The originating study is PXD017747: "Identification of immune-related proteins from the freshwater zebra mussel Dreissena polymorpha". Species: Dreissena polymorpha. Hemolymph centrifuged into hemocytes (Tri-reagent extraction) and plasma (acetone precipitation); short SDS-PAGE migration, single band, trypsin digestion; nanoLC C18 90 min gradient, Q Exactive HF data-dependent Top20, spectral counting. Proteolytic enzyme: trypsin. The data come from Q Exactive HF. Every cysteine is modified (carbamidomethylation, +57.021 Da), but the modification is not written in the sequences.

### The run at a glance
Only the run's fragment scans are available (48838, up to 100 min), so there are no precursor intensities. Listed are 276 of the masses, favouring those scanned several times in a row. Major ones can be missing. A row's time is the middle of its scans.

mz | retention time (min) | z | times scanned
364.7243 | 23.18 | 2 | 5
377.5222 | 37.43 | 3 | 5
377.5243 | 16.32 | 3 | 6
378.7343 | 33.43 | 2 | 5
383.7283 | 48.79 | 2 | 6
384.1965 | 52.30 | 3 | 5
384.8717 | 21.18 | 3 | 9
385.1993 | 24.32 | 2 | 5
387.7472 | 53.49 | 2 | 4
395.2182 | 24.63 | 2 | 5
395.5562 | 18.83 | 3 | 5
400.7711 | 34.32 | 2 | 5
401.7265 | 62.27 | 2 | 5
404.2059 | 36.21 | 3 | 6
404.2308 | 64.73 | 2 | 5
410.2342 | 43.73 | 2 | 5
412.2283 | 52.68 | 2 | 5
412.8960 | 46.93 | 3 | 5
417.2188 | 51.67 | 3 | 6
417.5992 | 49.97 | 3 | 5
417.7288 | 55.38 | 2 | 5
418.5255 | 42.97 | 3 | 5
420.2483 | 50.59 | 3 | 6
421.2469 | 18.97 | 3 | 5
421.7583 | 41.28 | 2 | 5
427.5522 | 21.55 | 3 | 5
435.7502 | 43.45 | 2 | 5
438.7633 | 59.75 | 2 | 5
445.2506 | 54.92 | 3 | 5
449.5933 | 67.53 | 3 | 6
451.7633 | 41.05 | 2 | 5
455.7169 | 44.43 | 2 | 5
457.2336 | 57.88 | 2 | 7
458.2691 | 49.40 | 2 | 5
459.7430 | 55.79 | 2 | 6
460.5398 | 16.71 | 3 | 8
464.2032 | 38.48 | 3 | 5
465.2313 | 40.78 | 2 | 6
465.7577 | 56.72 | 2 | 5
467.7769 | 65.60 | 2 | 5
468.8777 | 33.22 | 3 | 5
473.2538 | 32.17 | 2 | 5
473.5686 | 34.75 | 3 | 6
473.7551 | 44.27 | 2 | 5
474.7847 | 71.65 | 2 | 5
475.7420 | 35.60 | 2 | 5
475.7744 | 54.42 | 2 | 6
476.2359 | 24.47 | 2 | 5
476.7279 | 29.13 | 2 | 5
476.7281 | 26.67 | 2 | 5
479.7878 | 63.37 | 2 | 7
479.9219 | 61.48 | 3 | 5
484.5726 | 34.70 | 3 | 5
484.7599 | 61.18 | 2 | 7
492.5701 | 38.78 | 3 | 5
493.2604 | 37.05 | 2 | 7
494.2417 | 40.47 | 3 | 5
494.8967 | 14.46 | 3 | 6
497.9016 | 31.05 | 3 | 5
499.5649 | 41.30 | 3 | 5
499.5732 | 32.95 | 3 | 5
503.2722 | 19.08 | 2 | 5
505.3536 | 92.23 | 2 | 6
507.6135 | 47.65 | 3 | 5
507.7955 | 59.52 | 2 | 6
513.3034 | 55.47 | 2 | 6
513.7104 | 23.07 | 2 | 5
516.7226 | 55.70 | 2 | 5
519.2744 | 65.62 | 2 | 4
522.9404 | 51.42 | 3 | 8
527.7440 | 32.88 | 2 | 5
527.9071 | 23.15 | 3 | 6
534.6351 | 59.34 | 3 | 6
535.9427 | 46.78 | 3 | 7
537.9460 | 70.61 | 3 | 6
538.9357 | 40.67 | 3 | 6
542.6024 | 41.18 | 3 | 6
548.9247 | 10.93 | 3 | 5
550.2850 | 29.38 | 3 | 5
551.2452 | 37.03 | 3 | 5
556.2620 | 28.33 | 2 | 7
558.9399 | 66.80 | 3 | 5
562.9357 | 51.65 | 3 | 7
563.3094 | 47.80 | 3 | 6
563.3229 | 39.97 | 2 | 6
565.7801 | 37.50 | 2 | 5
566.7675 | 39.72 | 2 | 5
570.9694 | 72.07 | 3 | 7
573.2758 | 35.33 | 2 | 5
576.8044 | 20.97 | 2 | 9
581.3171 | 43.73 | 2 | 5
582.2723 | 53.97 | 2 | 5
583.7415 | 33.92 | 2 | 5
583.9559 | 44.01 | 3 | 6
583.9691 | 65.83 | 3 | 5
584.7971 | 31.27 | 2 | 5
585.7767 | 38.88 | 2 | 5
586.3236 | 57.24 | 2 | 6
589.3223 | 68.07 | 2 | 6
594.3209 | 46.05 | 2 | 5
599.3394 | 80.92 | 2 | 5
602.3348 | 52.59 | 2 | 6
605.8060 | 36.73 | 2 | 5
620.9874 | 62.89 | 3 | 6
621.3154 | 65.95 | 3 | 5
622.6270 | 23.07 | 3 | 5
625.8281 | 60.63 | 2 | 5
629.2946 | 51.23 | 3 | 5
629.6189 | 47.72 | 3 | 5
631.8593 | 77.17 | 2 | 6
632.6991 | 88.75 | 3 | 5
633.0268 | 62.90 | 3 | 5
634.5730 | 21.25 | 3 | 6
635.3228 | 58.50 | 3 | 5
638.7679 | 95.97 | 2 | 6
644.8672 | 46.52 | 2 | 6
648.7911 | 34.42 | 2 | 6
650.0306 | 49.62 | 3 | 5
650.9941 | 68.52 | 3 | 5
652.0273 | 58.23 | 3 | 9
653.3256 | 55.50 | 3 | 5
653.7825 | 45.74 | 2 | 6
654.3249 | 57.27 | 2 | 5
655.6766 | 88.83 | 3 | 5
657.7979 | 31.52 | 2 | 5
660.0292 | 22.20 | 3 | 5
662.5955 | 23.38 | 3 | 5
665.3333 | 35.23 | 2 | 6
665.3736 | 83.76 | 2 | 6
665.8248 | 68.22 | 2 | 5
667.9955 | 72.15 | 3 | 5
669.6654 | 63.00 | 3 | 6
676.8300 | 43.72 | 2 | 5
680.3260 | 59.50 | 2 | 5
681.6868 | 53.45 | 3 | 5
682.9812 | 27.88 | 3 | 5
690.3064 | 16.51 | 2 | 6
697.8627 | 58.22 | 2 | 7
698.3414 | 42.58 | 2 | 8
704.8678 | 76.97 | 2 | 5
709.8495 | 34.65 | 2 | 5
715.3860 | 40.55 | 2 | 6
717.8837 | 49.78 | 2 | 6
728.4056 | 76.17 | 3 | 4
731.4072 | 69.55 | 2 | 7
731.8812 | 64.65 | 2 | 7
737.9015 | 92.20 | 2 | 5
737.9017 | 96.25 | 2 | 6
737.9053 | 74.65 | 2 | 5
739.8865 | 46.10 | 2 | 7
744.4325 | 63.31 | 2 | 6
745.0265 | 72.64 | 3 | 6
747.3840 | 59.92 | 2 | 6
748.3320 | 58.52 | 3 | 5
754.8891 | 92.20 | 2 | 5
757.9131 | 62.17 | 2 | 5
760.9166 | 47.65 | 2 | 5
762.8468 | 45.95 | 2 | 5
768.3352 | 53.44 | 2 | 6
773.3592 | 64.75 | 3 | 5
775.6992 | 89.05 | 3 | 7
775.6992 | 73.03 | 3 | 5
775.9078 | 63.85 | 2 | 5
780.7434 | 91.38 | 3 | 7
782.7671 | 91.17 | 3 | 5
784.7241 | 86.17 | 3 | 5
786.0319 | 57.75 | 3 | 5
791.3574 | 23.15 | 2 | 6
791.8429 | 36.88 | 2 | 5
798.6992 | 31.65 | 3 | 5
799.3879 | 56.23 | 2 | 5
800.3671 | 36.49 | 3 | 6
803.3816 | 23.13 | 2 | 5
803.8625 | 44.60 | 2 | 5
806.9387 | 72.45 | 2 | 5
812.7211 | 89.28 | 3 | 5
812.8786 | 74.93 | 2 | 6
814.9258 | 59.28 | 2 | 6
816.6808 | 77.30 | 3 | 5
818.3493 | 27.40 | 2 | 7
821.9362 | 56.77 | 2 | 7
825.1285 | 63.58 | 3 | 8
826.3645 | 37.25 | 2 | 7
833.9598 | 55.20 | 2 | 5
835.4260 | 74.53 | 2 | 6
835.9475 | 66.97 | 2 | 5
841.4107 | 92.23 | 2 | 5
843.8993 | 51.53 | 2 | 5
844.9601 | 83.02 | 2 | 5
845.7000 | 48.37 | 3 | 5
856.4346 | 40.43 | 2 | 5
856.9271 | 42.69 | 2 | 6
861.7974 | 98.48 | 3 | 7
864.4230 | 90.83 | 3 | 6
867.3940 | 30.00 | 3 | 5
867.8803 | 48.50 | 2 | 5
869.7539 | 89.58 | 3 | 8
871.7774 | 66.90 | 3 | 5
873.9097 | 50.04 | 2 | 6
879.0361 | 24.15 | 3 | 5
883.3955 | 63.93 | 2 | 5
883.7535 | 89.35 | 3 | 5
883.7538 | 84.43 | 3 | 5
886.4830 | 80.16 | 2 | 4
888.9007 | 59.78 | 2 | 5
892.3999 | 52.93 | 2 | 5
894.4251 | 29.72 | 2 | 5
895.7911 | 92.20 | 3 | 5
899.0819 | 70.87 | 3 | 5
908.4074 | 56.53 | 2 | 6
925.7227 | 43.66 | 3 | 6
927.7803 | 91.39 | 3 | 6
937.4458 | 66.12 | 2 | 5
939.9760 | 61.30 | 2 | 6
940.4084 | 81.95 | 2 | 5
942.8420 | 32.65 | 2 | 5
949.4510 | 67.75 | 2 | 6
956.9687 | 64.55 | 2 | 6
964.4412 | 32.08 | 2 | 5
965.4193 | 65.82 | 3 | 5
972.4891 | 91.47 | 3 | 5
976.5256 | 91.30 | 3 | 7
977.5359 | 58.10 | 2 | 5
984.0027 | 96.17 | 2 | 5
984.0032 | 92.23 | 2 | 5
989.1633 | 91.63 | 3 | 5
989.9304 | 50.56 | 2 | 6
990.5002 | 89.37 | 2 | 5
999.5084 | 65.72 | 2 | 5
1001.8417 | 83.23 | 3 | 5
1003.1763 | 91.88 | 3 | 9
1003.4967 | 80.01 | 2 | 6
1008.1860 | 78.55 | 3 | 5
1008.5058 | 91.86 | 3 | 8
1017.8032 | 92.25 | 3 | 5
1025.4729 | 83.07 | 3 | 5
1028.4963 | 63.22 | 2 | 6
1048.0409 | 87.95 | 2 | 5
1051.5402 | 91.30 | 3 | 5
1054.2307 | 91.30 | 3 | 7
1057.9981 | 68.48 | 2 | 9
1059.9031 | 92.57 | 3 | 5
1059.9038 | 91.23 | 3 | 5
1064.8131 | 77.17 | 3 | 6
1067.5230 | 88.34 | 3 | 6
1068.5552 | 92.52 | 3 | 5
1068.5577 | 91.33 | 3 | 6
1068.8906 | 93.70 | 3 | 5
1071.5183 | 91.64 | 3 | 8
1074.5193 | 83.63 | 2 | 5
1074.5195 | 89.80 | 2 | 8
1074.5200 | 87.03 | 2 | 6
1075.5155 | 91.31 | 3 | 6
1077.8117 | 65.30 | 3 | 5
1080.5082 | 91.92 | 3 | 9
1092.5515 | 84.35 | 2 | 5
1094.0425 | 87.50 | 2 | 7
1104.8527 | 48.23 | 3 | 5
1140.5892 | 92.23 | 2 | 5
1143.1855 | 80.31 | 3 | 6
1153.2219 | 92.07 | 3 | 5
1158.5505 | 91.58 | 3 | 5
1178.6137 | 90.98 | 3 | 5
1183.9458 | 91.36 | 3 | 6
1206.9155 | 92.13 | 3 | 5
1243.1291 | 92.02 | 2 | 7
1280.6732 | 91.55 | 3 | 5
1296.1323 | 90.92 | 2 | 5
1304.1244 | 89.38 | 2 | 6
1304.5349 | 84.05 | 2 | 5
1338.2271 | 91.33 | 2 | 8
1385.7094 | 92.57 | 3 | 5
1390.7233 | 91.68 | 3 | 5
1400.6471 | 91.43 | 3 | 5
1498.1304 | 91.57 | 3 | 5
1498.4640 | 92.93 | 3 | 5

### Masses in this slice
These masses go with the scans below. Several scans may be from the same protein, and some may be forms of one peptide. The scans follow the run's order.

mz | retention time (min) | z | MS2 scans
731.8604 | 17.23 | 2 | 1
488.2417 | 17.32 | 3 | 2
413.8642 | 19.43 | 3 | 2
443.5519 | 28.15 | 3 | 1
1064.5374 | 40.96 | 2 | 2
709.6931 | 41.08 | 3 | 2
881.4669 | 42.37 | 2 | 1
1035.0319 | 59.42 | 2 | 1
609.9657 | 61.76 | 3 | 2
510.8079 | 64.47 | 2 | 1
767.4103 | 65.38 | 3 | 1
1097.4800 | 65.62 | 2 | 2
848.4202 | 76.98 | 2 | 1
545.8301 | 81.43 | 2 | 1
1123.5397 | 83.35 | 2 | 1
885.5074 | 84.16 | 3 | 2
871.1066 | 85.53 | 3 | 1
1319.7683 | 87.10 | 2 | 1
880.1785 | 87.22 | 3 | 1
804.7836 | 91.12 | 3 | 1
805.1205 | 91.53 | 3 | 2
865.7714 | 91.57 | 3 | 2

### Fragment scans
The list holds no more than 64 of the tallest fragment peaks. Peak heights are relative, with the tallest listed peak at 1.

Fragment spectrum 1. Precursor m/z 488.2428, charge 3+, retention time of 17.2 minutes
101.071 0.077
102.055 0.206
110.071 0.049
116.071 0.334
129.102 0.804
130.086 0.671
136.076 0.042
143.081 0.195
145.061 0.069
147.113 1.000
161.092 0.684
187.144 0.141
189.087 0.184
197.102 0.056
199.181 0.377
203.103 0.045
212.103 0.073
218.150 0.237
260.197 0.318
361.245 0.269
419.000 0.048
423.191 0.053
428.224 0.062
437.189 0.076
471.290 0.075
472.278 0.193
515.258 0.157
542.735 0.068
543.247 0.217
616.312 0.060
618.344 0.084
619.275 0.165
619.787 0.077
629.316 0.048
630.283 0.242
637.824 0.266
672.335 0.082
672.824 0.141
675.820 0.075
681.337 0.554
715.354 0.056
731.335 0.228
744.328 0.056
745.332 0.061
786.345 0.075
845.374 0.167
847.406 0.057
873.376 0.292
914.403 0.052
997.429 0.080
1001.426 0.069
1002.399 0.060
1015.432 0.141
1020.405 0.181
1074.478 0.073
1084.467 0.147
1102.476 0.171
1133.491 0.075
Likeliest peptide: TSGRVDDNEQTIK (very strong, 99%)
Interpreted peaks: imm Q (101.071), imm E (102.055), y1-H2O (129.102), y1-NH3 (130.086), internal SG (145.061), y1 (147.113), a2 (161.092), b2 (189.087), y2 (260.197), y3 (361.245), b8 2+ (423.191), internal GRVD (428.224), y4-H2O (471.290), y4-NH3 (472.278), b10-H2O 2+ (542.735), b6 (616.312), y5 (618.344), y11 2+ (637.824), y12-H2O 2+ (672.335), y12-NH3 2+ (672.824), y12 2+ (681.337), y6-NH3 (715.354), b7 (731.335), b8 (845.374), y7 (847.406), a10 (1074.478), b10-H2O (1084.467), b10 (1102.476)

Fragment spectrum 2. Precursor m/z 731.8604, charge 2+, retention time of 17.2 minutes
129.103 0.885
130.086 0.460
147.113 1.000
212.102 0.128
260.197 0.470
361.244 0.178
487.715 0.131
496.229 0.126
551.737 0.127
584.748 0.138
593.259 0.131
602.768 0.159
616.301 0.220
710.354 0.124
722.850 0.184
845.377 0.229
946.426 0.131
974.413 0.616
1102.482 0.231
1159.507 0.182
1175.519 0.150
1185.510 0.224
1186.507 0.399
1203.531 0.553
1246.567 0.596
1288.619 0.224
The same neutral mass as scan 1, at another charge and at about the same time. Shared peaks include scan 1's b6, b8, b10, y1, y2 and y3.
Likeliest peptide: TSGRVDDNEQTIK (very strong, 99%)
Interpreted peaks: y1-H2O (129.103), y1-NH3 (130.086), y1 (147.113), y2 (260.197), y3 (361.244), b9 2+ (487.715), b10 2+ (551.737), b11-H2O 2+ (593.259), b6 (616.301), precursor-H2O 2+ (722.850), b8 (845.377), a9 (946.426), b9 (974.413), b10 (1102.482), b11-H2O (1185.510), b11-NH3 (1186.507), b11 (1203.531)

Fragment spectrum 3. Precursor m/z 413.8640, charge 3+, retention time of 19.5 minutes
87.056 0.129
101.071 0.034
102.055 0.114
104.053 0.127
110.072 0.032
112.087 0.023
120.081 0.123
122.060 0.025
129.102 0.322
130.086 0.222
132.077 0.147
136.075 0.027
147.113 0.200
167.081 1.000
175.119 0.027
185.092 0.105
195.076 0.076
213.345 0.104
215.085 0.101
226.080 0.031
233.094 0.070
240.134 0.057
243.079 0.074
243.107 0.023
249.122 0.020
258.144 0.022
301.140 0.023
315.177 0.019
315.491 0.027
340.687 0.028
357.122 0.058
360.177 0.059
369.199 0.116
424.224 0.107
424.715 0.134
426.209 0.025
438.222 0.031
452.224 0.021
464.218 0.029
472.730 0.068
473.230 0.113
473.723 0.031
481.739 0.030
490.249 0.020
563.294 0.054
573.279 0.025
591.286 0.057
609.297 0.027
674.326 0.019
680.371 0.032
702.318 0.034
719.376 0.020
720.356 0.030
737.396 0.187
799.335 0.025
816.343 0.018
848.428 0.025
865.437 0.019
Likeliest peptide: EMNQGTRFEK (strong, 90%)
Interpreted peaks: imm N (87.056), imm Q (101.071), a1 (102.055), imm M (104.053), imm R-NH3 (112.087), imm F (120.081), y1-H2O (129.102), y1-NH3 (130.086), y1 (147.113), a2 (233.094), b2-H2O (243.079), y2-H2O (258.144), internal GTR (315.177), y5 2+ (340.687), b3-H2O (357.122), y6 2+ (369.199), y7-H2O 2+ (424.224), y7-NH3 2+ (424.715), y8-NH3 2+ (481.739), y8 2+ (490.249), y5 (680.371), y6-H2O (719.376), y6-NH3 (720.356), y6 (737.396), y7-NH3 (848.428), y7 (865.437)

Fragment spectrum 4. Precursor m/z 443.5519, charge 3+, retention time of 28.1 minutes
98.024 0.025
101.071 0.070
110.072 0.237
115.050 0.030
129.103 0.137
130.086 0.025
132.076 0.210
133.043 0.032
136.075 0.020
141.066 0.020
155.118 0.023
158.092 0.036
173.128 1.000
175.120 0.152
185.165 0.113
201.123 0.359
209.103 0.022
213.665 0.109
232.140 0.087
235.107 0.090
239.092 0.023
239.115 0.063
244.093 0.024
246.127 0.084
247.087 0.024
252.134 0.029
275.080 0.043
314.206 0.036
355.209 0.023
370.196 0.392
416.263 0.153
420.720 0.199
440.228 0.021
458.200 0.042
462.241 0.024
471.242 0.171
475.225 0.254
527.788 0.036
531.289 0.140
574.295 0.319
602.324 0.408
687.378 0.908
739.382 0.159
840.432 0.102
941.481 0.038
Likeliest peptide: NCITTHADQLR (very strong, 99%)
Interpreted peaks: imm Q (101.071), imm H (110.072), imm C(cam) (133.043), y1-NH3 (158.092), y1 (175.120), a2 (247.087), b2 (275.080), y6 2+ (370.196), y3 (416.263), y7 2+ (420.720), y8-H2O 2+ (462.241), y8 2+ (471.242), y9 2+ (527.788), y4 (531.289), y5 (602.324), y6 (739.382), y7 (840.432), y8 (941.481)
Likely also present: TVLVNEGR (2+), giving b2 (201.123), y2 (232.140), b3 (314.206), y4 (475.225), y5 (574.295), y6 (687.378)

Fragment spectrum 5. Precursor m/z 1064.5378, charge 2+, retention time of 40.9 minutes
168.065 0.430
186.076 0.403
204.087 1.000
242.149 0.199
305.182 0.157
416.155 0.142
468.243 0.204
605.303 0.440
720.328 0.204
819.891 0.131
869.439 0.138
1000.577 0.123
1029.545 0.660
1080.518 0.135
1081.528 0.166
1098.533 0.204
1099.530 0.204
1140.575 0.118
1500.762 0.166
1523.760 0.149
Likeliest peptide: LQTFHNQTQPVIDHYTGK at M+1 (strong, 90%)
Interpreted peaks: b2 (242.149), y3 (305.182), internal DHY (416.155), y4 (468.243), y5 (605.303), y6 (720.328), b7 (869.439), y9 (1029.545), b9-H2O (1080.518), b9-H2O 13C (1081.528), b9 (1098.533), b9 13C (1099.530), y10-NH3 (1140.575), y13 (1500.762)

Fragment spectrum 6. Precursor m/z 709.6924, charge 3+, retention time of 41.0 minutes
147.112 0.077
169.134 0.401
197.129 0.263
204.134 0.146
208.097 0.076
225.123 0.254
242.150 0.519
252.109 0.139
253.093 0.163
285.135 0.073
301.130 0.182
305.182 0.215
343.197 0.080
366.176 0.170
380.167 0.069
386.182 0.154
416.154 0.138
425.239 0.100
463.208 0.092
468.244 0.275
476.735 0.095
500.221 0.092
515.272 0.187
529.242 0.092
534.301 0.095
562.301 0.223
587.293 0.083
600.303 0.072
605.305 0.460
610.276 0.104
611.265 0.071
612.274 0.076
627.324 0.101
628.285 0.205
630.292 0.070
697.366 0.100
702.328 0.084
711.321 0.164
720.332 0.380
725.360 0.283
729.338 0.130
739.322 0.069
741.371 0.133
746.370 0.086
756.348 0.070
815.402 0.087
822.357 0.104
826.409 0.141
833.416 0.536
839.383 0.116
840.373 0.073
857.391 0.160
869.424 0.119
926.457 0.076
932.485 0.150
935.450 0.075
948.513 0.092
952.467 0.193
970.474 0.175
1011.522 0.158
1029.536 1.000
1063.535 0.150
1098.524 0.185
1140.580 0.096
Likeliest peptide: LQTFHNQTQPVIDHYTGK (very strong, 99%)
Interpreted peaks: y1 (147.112), internal PV-CO (169.134), internal PV (197.129), y2 (204.134), b2-NH3 (225.123), b2 (242.150), internal HN (252.109), internal DH (253.093), internal FH (285.135), internal HY (301.130), y3 (305.182), b3 (343.197), internal IDH (366.176), internal HNQ (380.167), internal TFH (386.182), internal DHY (416.154), internal PVID (425.239), y4 (468.244), b8-H2O 2+ (476.735), internal TFHN (500.221), y9 2+ (515.272), internal IDHY (529.242), internal PVIDH (562.301), y5-H2O (587.293), y5 (605.305), b5 (627.324), y6 (720.332), internal PVIDHY (725.360), b6 (741.371), y7-H2O (815.402), y7 (833.416), b7 (869.424), y8 (932.485), b8-H2O (952.467), b8 (970.474), y9-H2O (1011.522), y9 (1029.536), b9 (1098.524)

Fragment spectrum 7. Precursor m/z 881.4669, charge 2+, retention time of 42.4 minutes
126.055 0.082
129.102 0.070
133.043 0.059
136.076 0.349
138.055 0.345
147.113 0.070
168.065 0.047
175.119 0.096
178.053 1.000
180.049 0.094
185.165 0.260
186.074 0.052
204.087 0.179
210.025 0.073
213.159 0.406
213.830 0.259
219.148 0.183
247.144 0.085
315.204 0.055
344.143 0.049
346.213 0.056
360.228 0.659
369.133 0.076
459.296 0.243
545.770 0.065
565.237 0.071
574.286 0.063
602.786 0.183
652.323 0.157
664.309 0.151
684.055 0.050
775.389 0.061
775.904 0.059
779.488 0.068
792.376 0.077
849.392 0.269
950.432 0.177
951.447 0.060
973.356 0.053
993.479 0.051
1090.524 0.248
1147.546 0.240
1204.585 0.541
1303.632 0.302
Likeliest peptide: VIFVVGGPGSGKGTQCAK (very strong, 99%)
Interpreted peaks: y1-H2O (129.102), imm C(cam) (133.043), y1 (147.113), a2 (185.165), b2 (213.159), internal FV-CO (219.148), internal FV (247.144), internal FVV (346.213), b3 (360.228), b4 (459.296), y11 2+ (545.770), y12 2+ (574.286), y13 2+ (602.786), y14 2+ (652.323), y6 (664.309), y16 2+ (775.389), y10 (993.479), y11 (1090.524), y12 (1147.546), y13 (1204.585), y14 (1303.632)

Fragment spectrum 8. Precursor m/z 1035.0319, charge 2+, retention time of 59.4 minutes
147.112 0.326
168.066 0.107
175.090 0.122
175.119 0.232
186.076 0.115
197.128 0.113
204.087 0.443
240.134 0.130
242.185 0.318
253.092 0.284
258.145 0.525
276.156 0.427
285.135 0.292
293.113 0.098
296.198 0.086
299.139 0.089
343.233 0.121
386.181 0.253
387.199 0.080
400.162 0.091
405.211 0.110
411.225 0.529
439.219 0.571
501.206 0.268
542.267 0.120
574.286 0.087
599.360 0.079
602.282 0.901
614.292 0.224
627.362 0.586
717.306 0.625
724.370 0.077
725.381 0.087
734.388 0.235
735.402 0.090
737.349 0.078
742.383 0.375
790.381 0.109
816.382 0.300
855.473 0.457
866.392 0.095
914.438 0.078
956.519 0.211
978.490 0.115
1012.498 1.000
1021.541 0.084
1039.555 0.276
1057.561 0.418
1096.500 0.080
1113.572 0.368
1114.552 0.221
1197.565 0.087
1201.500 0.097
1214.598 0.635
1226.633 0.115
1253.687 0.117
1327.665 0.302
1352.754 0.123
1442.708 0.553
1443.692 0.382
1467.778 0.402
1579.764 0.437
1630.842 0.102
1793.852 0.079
Likeliest peptide: LKTFHDITTPVVDYYEK (very strong, 99%)
Interpreted peaks: y1 (147.112), internal PV (197.128), b2 (242.185), internal HD (253.092), y2-H2O (258.145), y2 (276.156), internal FH (285.135), internal YE (293.113), internal PVV (296.198), b3 (343.233), internal TFH (386.181), internal FHD (400.162), internal PVVD (411.225), y3 (439.219), internal TFHD (501.206), internal PVVDY (574.286), y4 (602.282), b5 (627.362), y5 (717.306), b6-H2O (724.370), b13-H2O 2+ (725.381), b13 2+ (734.388), internal PVVDYY (737.349), b6 (742.383), y13 2+ (790.381), y6 (816.382), b7 (855.473), y15 2+ (914.438), b8 (956.519), y16 2+ (978.490), y8 (1012.498), b9-H2O (1039.555), b9 (1057.561), y10-NH3 (1197.565), y10 (1214.598), b11 (1253.687), y11 (1327.665), b12 (1352.754), y12 (1442.708), b13 (1467.778), y13 (1579.764), b14 (1630.842)

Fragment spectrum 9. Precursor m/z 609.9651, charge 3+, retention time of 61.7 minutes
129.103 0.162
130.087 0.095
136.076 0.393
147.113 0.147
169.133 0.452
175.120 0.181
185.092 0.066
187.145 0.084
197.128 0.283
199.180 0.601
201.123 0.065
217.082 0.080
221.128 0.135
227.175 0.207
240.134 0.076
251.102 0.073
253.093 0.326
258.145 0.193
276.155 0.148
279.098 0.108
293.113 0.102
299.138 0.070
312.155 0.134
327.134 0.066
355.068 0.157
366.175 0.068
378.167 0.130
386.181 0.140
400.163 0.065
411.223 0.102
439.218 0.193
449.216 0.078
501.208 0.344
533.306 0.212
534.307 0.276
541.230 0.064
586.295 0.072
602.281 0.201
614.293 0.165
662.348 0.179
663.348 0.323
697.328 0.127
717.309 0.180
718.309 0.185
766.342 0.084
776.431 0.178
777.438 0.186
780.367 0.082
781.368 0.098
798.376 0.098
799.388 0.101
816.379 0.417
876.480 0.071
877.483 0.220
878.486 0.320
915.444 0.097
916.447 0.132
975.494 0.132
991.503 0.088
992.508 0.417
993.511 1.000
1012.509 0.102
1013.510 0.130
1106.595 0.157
Compared with scan 8, the neutral mass is about 241.18 Da lighter. Shared peaks include that scan's y1, y2, y3, y4 and y5. Shifted by that mass: that scan's b5 to 386.181 (b3 here), b6 to 501.208 (b4 here), b7 to 614.293 (b5 here), b11 to 1012.509 (b9 here).
Likeliest peptide: TFHDITTPVVDYYEK (very strong, 99%)
Interpreted peaks: y1-H2O (129.103), y1-NH3 (130.087), imm Y (136.076), y1 (147.113), a2 (221.128), y2-H2O (258.145), y2 (276.155), internal HDI (366.175), internal VDY (378.167), b3 (386.181), internal FHD (400.163), internal PVVD (411.223), y3 (439.218), y7-H2O 2+ (449.216), b4 (501.208), internal VDYY (541.230), a5 (586.295), y4 (602.281), b5 (614.293), b6-H2O (697.328), y5 (717.309), b7-H2O (798.376), y7 (915.444), b9 (1012.509), b9 13C (1013.510)
Likely also present: LLDTLEGTSLR (2+), giving y1 (175.120), b2 (227.175), y5 (533.306), y6 (662.348), y8 (876.480), y9 (991.503)

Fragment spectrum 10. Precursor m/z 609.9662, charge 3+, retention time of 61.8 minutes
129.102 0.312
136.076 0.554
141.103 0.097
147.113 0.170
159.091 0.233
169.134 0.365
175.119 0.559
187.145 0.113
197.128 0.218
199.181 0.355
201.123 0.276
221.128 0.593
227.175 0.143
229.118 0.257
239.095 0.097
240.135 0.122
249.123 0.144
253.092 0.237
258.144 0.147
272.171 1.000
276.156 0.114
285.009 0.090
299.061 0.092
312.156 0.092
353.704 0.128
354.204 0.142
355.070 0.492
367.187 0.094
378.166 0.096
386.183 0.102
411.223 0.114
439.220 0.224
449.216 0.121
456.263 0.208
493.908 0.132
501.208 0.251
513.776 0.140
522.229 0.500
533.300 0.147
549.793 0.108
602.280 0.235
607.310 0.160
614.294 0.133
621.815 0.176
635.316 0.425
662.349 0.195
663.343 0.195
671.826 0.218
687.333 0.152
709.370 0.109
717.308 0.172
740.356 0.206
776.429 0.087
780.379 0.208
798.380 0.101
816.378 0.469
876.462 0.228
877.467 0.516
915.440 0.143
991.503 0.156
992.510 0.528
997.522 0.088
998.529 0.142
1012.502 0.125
The same precursor as scan 9 and at about the same time. The peaks in common include scan 9's b5, b9, y1, y2, y3, y4, y5 and y7.
Likeliest peptide: TFHDITTPVVDYYEK (very strong, 99%)
Interpreted peaks: y1-H2O (129.102), imm Y (136.076), y1 (147.113), a2 (221.128), b2 (249.123), y2-H2O (258.144), y2 (276.156), internal VDY (378.166), b3 (386.183), internal PVVD (411.223), y3 (439.220), y7-H2O 2+ (449.216), b4 (501.208), y4 (602.280), b5 (614.294), y5 (717.308), b7-H2O (798.380), b7 (816.378), y7 (915.440), b9 (1012.502)

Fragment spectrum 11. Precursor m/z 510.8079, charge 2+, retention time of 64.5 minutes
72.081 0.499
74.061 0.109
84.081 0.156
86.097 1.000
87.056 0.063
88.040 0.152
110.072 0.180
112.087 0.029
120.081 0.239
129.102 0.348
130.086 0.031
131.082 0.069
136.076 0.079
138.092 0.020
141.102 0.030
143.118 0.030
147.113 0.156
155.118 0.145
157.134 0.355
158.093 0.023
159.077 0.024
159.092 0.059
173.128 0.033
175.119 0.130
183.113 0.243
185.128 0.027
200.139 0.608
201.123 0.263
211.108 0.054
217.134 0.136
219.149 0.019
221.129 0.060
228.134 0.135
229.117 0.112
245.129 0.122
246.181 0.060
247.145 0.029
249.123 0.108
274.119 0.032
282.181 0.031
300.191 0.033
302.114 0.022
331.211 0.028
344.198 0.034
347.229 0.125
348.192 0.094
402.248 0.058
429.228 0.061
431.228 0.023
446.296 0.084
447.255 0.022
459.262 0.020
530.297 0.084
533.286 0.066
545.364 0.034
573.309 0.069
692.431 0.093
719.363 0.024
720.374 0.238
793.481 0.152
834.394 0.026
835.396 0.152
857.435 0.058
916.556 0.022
Likeliest peptide: NLTFVVTVK (very strong, 99%)
Interpreted peaks: imm V (72.081), imm T (74.061), imm K-NH3 (84.081), imm L/I (86.097), a1 (87.056), imm F (120.081), y1-H2O (129.102), y1-NH3 (130.086), y1 (147.113), internal VT-CO (173.128), internal VT-H2O (183.113), a2 (200.139), internal VT (201.123), b2-NH3 (211.108), internal FV-CO (219.149), internal TF-CO (221.129), b2 (228.134), y2 (246.181), internal FV (247.145), internal TF (249.123), internal VVT-H2O (282.181), internal VVT (300.191), y3 (347.229), internal TFV (348.192), y4 (446.296), y5 (545.364), y6 (692.431), y7 (793.481)

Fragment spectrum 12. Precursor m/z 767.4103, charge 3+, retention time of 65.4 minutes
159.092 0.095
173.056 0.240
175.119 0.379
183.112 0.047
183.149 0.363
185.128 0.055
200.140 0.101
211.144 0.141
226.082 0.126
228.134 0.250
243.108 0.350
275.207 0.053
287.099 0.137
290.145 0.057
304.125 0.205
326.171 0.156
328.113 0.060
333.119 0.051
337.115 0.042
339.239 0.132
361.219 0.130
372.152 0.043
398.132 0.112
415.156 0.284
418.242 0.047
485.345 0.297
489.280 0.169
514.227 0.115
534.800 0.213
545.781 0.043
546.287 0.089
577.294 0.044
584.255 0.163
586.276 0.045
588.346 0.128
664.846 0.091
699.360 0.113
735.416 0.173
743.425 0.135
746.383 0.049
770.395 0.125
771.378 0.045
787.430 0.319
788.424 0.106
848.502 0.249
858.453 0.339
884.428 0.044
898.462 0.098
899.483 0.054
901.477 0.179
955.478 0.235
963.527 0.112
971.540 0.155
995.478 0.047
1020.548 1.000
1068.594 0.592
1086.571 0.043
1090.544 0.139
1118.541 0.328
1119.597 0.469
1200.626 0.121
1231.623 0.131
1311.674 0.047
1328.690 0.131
Likeliest peptide: LAMFVHAQGYIPIDEEPIKK at M+1 (very strong, 99%)
Interpreted peaks: b2 (185.128), y2 (275.207), internal PID (326.171), internal PIK (339.239), y4 (485.345), y9 2+ (534.800), internal PIDEE (584.255), b12 2+ (664.846), b6 (699.360), y6 (743.425), b7 (770.395), y7 (858.453), b8 (898.462), b9 (955.478), y8 (971.540), y9 (1068.594), a10 (1090.544), b10 (1118.541), b11 (1231.623), b12-NH3 (1311.674), b12 (1328.690)

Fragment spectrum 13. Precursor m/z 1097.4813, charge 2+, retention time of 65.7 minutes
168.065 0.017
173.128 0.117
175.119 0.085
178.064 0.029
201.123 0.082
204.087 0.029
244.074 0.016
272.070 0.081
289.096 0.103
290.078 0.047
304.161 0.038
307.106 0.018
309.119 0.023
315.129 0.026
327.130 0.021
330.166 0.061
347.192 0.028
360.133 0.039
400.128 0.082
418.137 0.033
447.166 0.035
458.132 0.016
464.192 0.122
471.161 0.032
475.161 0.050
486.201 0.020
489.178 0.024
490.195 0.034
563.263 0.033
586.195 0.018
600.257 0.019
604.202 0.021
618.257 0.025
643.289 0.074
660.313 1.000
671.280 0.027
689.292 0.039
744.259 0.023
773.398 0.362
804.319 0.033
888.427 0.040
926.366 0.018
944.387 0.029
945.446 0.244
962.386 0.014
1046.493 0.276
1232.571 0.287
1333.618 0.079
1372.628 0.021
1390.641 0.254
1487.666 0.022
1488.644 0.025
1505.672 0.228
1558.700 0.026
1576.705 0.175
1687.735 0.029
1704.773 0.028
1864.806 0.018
Likeliest peptide: SIECQADGTWTGDLPVCER (moderate, 75%); else another sequence or form (very weak, 25%)
Interpreted peaks: a2 (173.128), y1 (175.119), b2 (201.123), internal EC-H2O (272.070), internal CQ (289.096), internal EC (290.078), y2 (304.161), internal QAD (315.129), b3 (330.166), internal CQA (360.133), internal ECQ-H2O (400.128), internal ECQ (418.137), y3-NH3 (447.166), y3 (464.192), internal CQAD (475.161), internal PVCE (486.201), internal ECQA (489.178), b4 (490.195), y4 (563.263), b5 (618.257), y5-NH3 (643.289), y5 (660.313), b6-H2O (671.280), b6 (689.292), y6 (773.398), b7 (804.319), y7 (888.427), y8 (945.446), b9 (962.386), y9 (1046.493), y10 (1232.571), y11 (1333.618), y12-H2O (1372.628), y12 (1390.641), y13-H2O (1487.666), y13-NH3 (1488.644), y13 (1505.672), y14-H2O (1558.700), y14 (1576.705), y15-NH3 (1687.735), y15 (1704.773), y16 (1864.806)

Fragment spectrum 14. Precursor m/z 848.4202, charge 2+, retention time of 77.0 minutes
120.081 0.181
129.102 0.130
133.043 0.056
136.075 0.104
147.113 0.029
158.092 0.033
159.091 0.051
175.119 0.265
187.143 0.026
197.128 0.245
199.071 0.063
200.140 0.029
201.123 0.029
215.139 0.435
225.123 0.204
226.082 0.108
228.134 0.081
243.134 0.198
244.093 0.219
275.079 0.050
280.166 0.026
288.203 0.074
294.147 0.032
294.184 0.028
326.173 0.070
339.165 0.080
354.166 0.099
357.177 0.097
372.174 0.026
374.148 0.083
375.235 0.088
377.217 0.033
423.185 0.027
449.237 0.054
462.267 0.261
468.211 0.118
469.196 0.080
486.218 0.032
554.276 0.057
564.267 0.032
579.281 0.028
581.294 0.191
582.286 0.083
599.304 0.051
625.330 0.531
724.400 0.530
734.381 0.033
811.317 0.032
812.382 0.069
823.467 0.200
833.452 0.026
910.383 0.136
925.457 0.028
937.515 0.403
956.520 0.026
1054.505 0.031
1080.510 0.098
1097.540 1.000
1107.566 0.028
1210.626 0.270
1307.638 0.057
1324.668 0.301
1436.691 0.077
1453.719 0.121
Likeliest peptide: ELENLCNVVYSSIR (very strong, 99%)
Interpreted peaks: imm C(cam) (133.043), imm Y (136.075), y1-NH3 (158.092), y1 (175.119), internal NL-CO (200.140), internal SI (201.123), a2 (215.139), b2-H2O (225.123), internal EN-H2O (226.082), internal NL (228.134), b2 (243.134), internal EN (244.093), internal CN (275.079), y2 (288.203), internal LEN-H2O (339.165), b3-H2O (354.166), internal LEN (357.177), b3 (372.174), internal CNV (374.148), y3 (375.235), internal VVYS (449.237), y4 (462.267), b4-H2O (468.211), b4-NH3 (469.196), b4 (486.218), b5-H2O (581.294), b5 (599.304), y5 (625.330), y6 (724.400), y7 (823.467), y8 (937.515), y9-NH3 (1080.510), y9 (1097.540), y10 (1210.626), y11-NH3 (1307.638), y11 (1324.668), y12-NH3 (1436.691), y12 (1453.719)

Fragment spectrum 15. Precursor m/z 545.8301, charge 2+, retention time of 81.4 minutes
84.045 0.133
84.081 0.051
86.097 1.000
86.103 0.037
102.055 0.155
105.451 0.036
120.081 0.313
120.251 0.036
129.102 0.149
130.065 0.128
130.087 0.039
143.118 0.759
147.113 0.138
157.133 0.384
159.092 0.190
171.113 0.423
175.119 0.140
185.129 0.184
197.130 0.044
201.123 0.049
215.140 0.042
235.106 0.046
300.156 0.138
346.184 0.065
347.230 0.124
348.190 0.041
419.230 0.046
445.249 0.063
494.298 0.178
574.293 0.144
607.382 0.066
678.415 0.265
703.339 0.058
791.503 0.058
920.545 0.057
Likeliest peptide: GLEIAIFSIK (very strong, 99%)
Interpreted peaks: imm E-H2O (84.045), imm K-NH3 (84.081), imm L/I (86.097), imm E (102.055), imm F (120.081), y1-H2O (129.102), y1-NH3 (130.087), a2 (143.118), y1 (147.113), internal IA-CO (157.133), b2 (171.113), internal IA (185.129), internal SI (201.123), internal FS (235.106), b3 (300.156), y3 (347.230), internal IFS (348.190), internal AIFS (419.230), y4 (494.298), y5 (607.382), y6 (678.415), y7 (791.503), y8 (920.545)

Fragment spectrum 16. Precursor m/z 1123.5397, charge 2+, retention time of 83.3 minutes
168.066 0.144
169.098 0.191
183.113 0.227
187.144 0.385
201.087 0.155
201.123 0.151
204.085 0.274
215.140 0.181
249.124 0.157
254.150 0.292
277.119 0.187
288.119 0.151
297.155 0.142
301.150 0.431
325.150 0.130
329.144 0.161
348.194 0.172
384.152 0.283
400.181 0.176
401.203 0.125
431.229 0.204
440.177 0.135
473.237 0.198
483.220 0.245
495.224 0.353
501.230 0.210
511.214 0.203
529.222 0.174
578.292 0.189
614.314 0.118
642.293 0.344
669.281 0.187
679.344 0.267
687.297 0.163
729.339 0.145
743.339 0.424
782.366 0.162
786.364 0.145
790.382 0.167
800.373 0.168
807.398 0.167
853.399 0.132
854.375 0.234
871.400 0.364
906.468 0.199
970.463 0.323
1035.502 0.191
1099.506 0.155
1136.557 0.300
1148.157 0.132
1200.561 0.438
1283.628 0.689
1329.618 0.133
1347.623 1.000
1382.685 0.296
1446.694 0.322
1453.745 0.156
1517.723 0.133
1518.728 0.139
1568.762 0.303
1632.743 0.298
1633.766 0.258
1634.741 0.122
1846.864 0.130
Likeliest peptide: ISAEGGVDAVFTEVQTFM[+15.9949]NSK (very strong, 99%)
Interpreted peaks: b2-H2O (183.113), internal AE (201.087), b2 (201.123), internal FT (249.124), b3-H2O (254.150), internal SAE (288.119), internal GGVD (329.144), internal VFT (348.194), b4 (401.203), y4 (495.224), y5-CH4SO (578.292), b7 (614.314), y5 (642.293), y6-CH4SO (679.344), b8 (729.339), y6 (743.339), b9-H2O (782.366), b9 (800.373), y7-CH4SO (807.398), y7-H2O (853.399), y7-NH3 (854.375), y7 (871.400), y8-CH4SO (906.468), y8 (970.463), y9-CH4SO (1035.502), y9 (1099.506), y10-CH4SO (1136.557), y10 (1200.561), y11-CH4SO (1283.628), y11-H2O (1329.618), y11 (1347.623), y12-CH4SO (1382.685), y12 (1446.694), y13 (1517.723), y13 13C (1518.728), y14-CH4SO (1568.762), y14 (1632.743)

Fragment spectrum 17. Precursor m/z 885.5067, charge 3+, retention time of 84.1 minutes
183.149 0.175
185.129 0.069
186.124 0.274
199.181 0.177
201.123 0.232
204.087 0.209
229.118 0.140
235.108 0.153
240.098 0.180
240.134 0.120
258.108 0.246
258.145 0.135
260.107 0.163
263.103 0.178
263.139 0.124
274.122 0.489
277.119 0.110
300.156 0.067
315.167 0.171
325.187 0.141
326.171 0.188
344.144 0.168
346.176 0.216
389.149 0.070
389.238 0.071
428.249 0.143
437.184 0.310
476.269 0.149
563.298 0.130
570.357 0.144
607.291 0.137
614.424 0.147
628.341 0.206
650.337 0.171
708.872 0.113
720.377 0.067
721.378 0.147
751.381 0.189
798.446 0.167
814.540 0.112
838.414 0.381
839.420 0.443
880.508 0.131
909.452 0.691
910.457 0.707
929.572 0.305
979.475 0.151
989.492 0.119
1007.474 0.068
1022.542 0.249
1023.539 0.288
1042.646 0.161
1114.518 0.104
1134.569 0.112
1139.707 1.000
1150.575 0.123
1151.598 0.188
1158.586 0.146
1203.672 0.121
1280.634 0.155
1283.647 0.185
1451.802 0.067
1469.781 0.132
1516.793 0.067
Likeliest peptide: GKELTAIM[+15.9949]EKGELVPLDTVLQLLK (strong, 90%)
Interpreted peaks: b2 (186.124), internal GEL (300.156), b3 (315.167), internal PLD (326.171), b4 (428.249), y10 2+ (570.357), y5 (614.424), b13 2+ (708.872), y7 (814.540), y8 (929.572), b9 (989.492), y9 (1042.646), y10 (1139.707), b14-CH4SO (1451.802)

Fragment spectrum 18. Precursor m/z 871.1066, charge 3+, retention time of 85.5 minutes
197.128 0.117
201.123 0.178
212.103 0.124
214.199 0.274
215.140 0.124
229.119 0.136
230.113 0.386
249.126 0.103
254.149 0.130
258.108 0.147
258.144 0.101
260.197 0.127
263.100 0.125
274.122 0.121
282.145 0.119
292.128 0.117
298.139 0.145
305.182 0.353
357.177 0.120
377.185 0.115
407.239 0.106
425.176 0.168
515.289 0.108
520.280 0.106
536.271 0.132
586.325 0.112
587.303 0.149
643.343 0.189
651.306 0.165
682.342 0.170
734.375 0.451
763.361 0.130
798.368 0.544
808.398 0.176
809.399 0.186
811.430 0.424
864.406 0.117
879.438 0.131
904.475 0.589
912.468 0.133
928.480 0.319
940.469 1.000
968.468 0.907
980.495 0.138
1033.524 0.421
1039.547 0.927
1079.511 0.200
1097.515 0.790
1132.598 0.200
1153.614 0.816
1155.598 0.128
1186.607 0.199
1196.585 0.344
Likeliest peptide: KVSAEAGPAEVFTQVEGIFDEM[+15.9949]LK (very strong, 99%)
Interpreted peaks: internal EV-CO (201.123), internal TQ-H2O (212.103), internal EV (229.119), internal TQ (230.113), internal EAG (258.108), b5 2+ (258.144), y2 (260.197), internal FD (263.100), internal PAE (298.139), internal QVE (357.177), internal FTQ (377.185), y3 (407.239), b5 (515.289), b11 2+ (520.280), y4 (536.271), b6 (586.325), y5-CH4SO (587.303), b7 (643.343), y5 (651.306), y6-CH4SO (734.375), y6 (798.368), b9 (811.430), y8-CH4SO (904.475), b10 (940.469), y8 (968.468), y9-CH4SO (1033.524), b11 (1039.547), y9-H2O (1079.511), y9 (1097.515), b12 (1186.607), y10 (1196.585)

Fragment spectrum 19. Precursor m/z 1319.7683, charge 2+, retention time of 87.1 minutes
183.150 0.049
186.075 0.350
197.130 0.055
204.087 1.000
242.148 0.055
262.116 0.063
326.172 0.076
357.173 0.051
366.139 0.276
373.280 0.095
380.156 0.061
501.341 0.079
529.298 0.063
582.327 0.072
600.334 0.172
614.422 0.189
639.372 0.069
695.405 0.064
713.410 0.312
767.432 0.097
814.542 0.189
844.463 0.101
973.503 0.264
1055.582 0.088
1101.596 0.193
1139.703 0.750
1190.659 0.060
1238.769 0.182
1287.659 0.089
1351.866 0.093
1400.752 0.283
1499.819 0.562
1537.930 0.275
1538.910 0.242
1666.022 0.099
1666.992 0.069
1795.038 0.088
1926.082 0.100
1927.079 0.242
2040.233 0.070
Compared with scan 17, this peptide measures about 15.98 Da lighter. The peaks in common include scan 17's y5, y7 and y10. Shifted by that mass: scan 17's b9 to 973.503.
Likeliest peptide: GKELTAIMEKGELVPLDTVLQLLK (strong, 90%)
Interpreted peaks: internal VP (197.130), internal LQ (242.148), internal PLD (326.172), y3 (373.280), y4 (501.341), b5 (529.298), b6-H2O (582.327), b6 (600.334), y5 (614.422), internal PLDTVL (639.372), b7-H2O (695.405), b7 (713.410), y7 (814.542), b8 (844.463), b9 (973.503), b10 (1101.596), y10 (1139.703), y11 (1238.769), b12 (1287.659), y12 (1351.866), b13 (1400.752), b14 (1499.819), y14 (1537.930), y15 (1666.022), y16 (1795.038), y17 (1926.082)

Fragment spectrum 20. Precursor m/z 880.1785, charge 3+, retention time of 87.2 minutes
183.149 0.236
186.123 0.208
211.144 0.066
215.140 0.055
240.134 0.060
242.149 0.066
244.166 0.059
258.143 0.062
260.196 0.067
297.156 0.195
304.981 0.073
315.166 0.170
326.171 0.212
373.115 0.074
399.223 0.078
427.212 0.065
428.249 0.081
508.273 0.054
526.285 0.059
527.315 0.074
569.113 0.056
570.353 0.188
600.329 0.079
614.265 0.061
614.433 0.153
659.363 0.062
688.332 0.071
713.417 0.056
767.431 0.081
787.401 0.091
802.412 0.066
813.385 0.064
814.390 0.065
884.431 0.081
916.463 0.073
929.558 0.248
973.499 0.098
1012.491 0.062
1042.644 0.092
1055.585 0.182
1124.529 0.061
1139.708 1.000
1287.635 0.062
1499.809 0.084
Same neutral mass as scan 19, in a different charge state and at about the same time. Recurring here: scan 19's b6, b7, b9, b14 and y10.
Likeliest peptide: GKELTAIMEKGELVPLDTVLQLLK (strong, 90%)
Interpreted peaks: internal PL-CO (183.149), b2 (186.123), internal PL (211.144), internal LT (215.140), internal KE-H2O (240.134), internal LQ (242.149), internal KE (258.143), y2 (260.196), b3-H2O (297.156), b3 (315.166), internal PLD (326.171), internal GELV (399.223), b4 (428.249), internal PLDTV (526.285), y10 2+ (570.353), b6 (600.329), b7 (713.417), y8 (929.558), b9 (973.499), y9 (1042.644), y10 (1139.708), b14 (1499.809)

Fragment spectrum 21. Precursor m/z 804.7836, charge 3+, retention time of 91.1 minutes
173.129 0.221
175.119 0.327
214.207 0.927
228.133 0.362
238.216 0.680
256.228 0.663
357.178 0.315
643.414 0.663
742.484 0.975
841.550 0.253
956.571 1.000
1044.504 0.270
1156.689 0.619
Likeliest peptide: LNEIMEKGELVSLDVVLELIR (strong, 90%)
Interpreted peaks: y1 (175.119), b2 (228.133), b3 (357.178), y5 (643.414), y6 (742.484), y7 (841.550), y8 (956.571), b9 (1044.504), y10 (1156.689)

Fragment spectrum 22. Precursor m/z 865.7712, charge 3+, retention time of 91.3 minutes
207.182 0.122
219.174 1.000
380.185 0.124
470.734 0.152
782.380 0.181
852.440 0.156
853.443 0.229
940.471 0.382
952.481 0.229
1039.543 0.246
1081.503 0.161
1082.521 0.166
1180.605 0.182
Compared with scan 18, this peptide measures about 16.01 Da lighter. The peaks in common include scan 18's b10 and b11. Moved by the same mass: that scan's y6 to 782.380, y8 to 952.481, y9 to 1081.503, y10 to 1180.605.
Likeliest peptide: KVSAEAGPAEVFTQVEGIFDEMLK (strong, 90%)
Interpreted peaks: b10 2+ (470.734), y6 (782.380), b10 (940.471), y8 (952.481), b11 (1039.543), y9 (1081.503), y10 (1180.605)

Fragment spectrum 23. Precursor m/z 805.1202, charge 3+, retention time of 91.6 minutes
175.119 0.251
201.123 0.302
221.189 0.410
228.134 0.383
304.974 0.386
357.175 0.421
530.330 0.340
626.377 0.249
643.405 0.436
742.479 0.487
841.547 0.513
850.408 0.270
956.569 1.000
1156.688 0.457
Likeliest peptide: LNEIMEKGELVSLDVVLELIR at M+1 (strong, 90%)
Interpreted peaks: y1 (175.119), internal SL (201.123), b2 (228.134), b3 (357.175), y4 (530.330), y5-NH3 (626.377), y5 (643.405), y6 (742.479), y7 (841.547), y8 (956.569), y10 (1156.688)

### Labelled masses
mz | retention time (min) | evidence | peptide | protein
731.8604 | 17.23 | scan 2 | TSGRVDDNEQTIK | adenylate kinase (A0A9D4FHM8)
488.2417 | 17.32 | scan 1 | TSGRVDDNEQTIK | adenylate kinase (A0A9D4FHM8)
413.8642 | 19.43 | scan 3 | EMNQGTRFEK | adenylate kinase (A0A9D4FHM8)
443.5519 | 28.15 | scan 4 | NCITTHADQLR | Uncharacterized protein (A0A9D4MBD4)
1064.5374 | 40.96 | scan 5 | LQTFHNQTQPVIDHYTGK at M+1 | adenylate kinase (A0A9D4FHM8)
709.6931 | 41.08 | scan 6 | LQTFHNQTQPVIDHYTGK | adenylate kinase (A0A9D4FHM8)
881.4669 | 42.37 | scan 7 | VIFVVGGPGSGKGTQCAK | adenylate kinase (A0A9D4FHM8)
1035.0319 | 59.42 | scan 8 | LKTFHDITTPVVDYYEK | adenylate kinase (A0A9D4FHM8)
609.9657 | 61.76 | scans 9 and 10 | TFHDITTPVVDYYEK | adenylate kinase (A0A9D4FHM8)
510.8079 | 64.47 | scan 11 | NLTFVVTVK | Uncharacterized protein (A0A9D4MBD4)
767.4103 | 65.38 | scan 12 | LAMFVHAQGYIPIDEEPIKK at M+1 | Uncharacterized protein (A0A9D4MBD4)
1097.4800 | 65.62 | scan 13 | SIECQADGTWTGDLPVCER (uncertain) | -
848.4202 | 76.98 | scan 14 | ELENLCNVVYSSIR | Uncharacterized protein (A0A9D4MBD4)
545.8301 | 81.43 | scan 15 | GLEIAIFSIK | Uncharacterized protein (A0A9D4MBD4)
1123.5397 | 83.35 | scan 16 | ISAEGGVDAVFTEVQTFM[+15.9949]NSK | adenylate kinase (A0A9D4FHM8)
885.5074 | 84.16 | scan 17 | GKELTAIM[+15.9949]EKGELVPLDTVLQLLK | adenylate kinase (A0A9D4FHM8)
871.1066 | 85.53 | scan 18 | KVSAEAGPAEVFTQVEGIFDEM[+15.9949]LK | adenylate kinase (A0A9D4FHM8)
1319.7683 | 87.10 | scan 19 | GKELTAIMEKGELVPLDTVLQLLK | adenylate kinase (A0A9D4FHM8)
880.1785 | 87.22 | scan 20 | GKELTAIMEKGELVPLDTVLQLLK | adenylate kinase (A0A9D4FHM8)
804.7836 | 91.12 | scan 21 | LNEIMEKGELVSLDVVLELIR | adenylate kinase (A0A9D4FHM8)
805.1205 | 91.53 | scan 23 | LNEIMEKGELVSLDVVLELIR at M+1 | adenylate kinase (A0A9D4FHM8)
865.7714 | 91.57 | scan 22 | KVSAEAGPAEVFTQVEGIFDEMLK | adenylate kinase (A0A9D4FHM8)

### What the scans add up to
- Scans 1, 2, 3, 5, 6, 7, 8, 9, 10, 16, 17, 18, 19, 20, 21, 22 and 23: 10 peptides of adenylate kinase (DPMN_152544, A0A9D4FHM8). These scans cover residues 69-92, 165-181, 187-210, 221-238, 268-288, 309-318, 346-358, 361-378 and 384-404 of its 406 residues.
- Scans 4, 11, 12, 14 and 15: 5 peptides of Uncharacterized protein (DPMN_037661, A0A9D4MBD4). These scans cover residues 42-55, 74-82, 134-144, 175-194 and 314-323 of its 352 residues.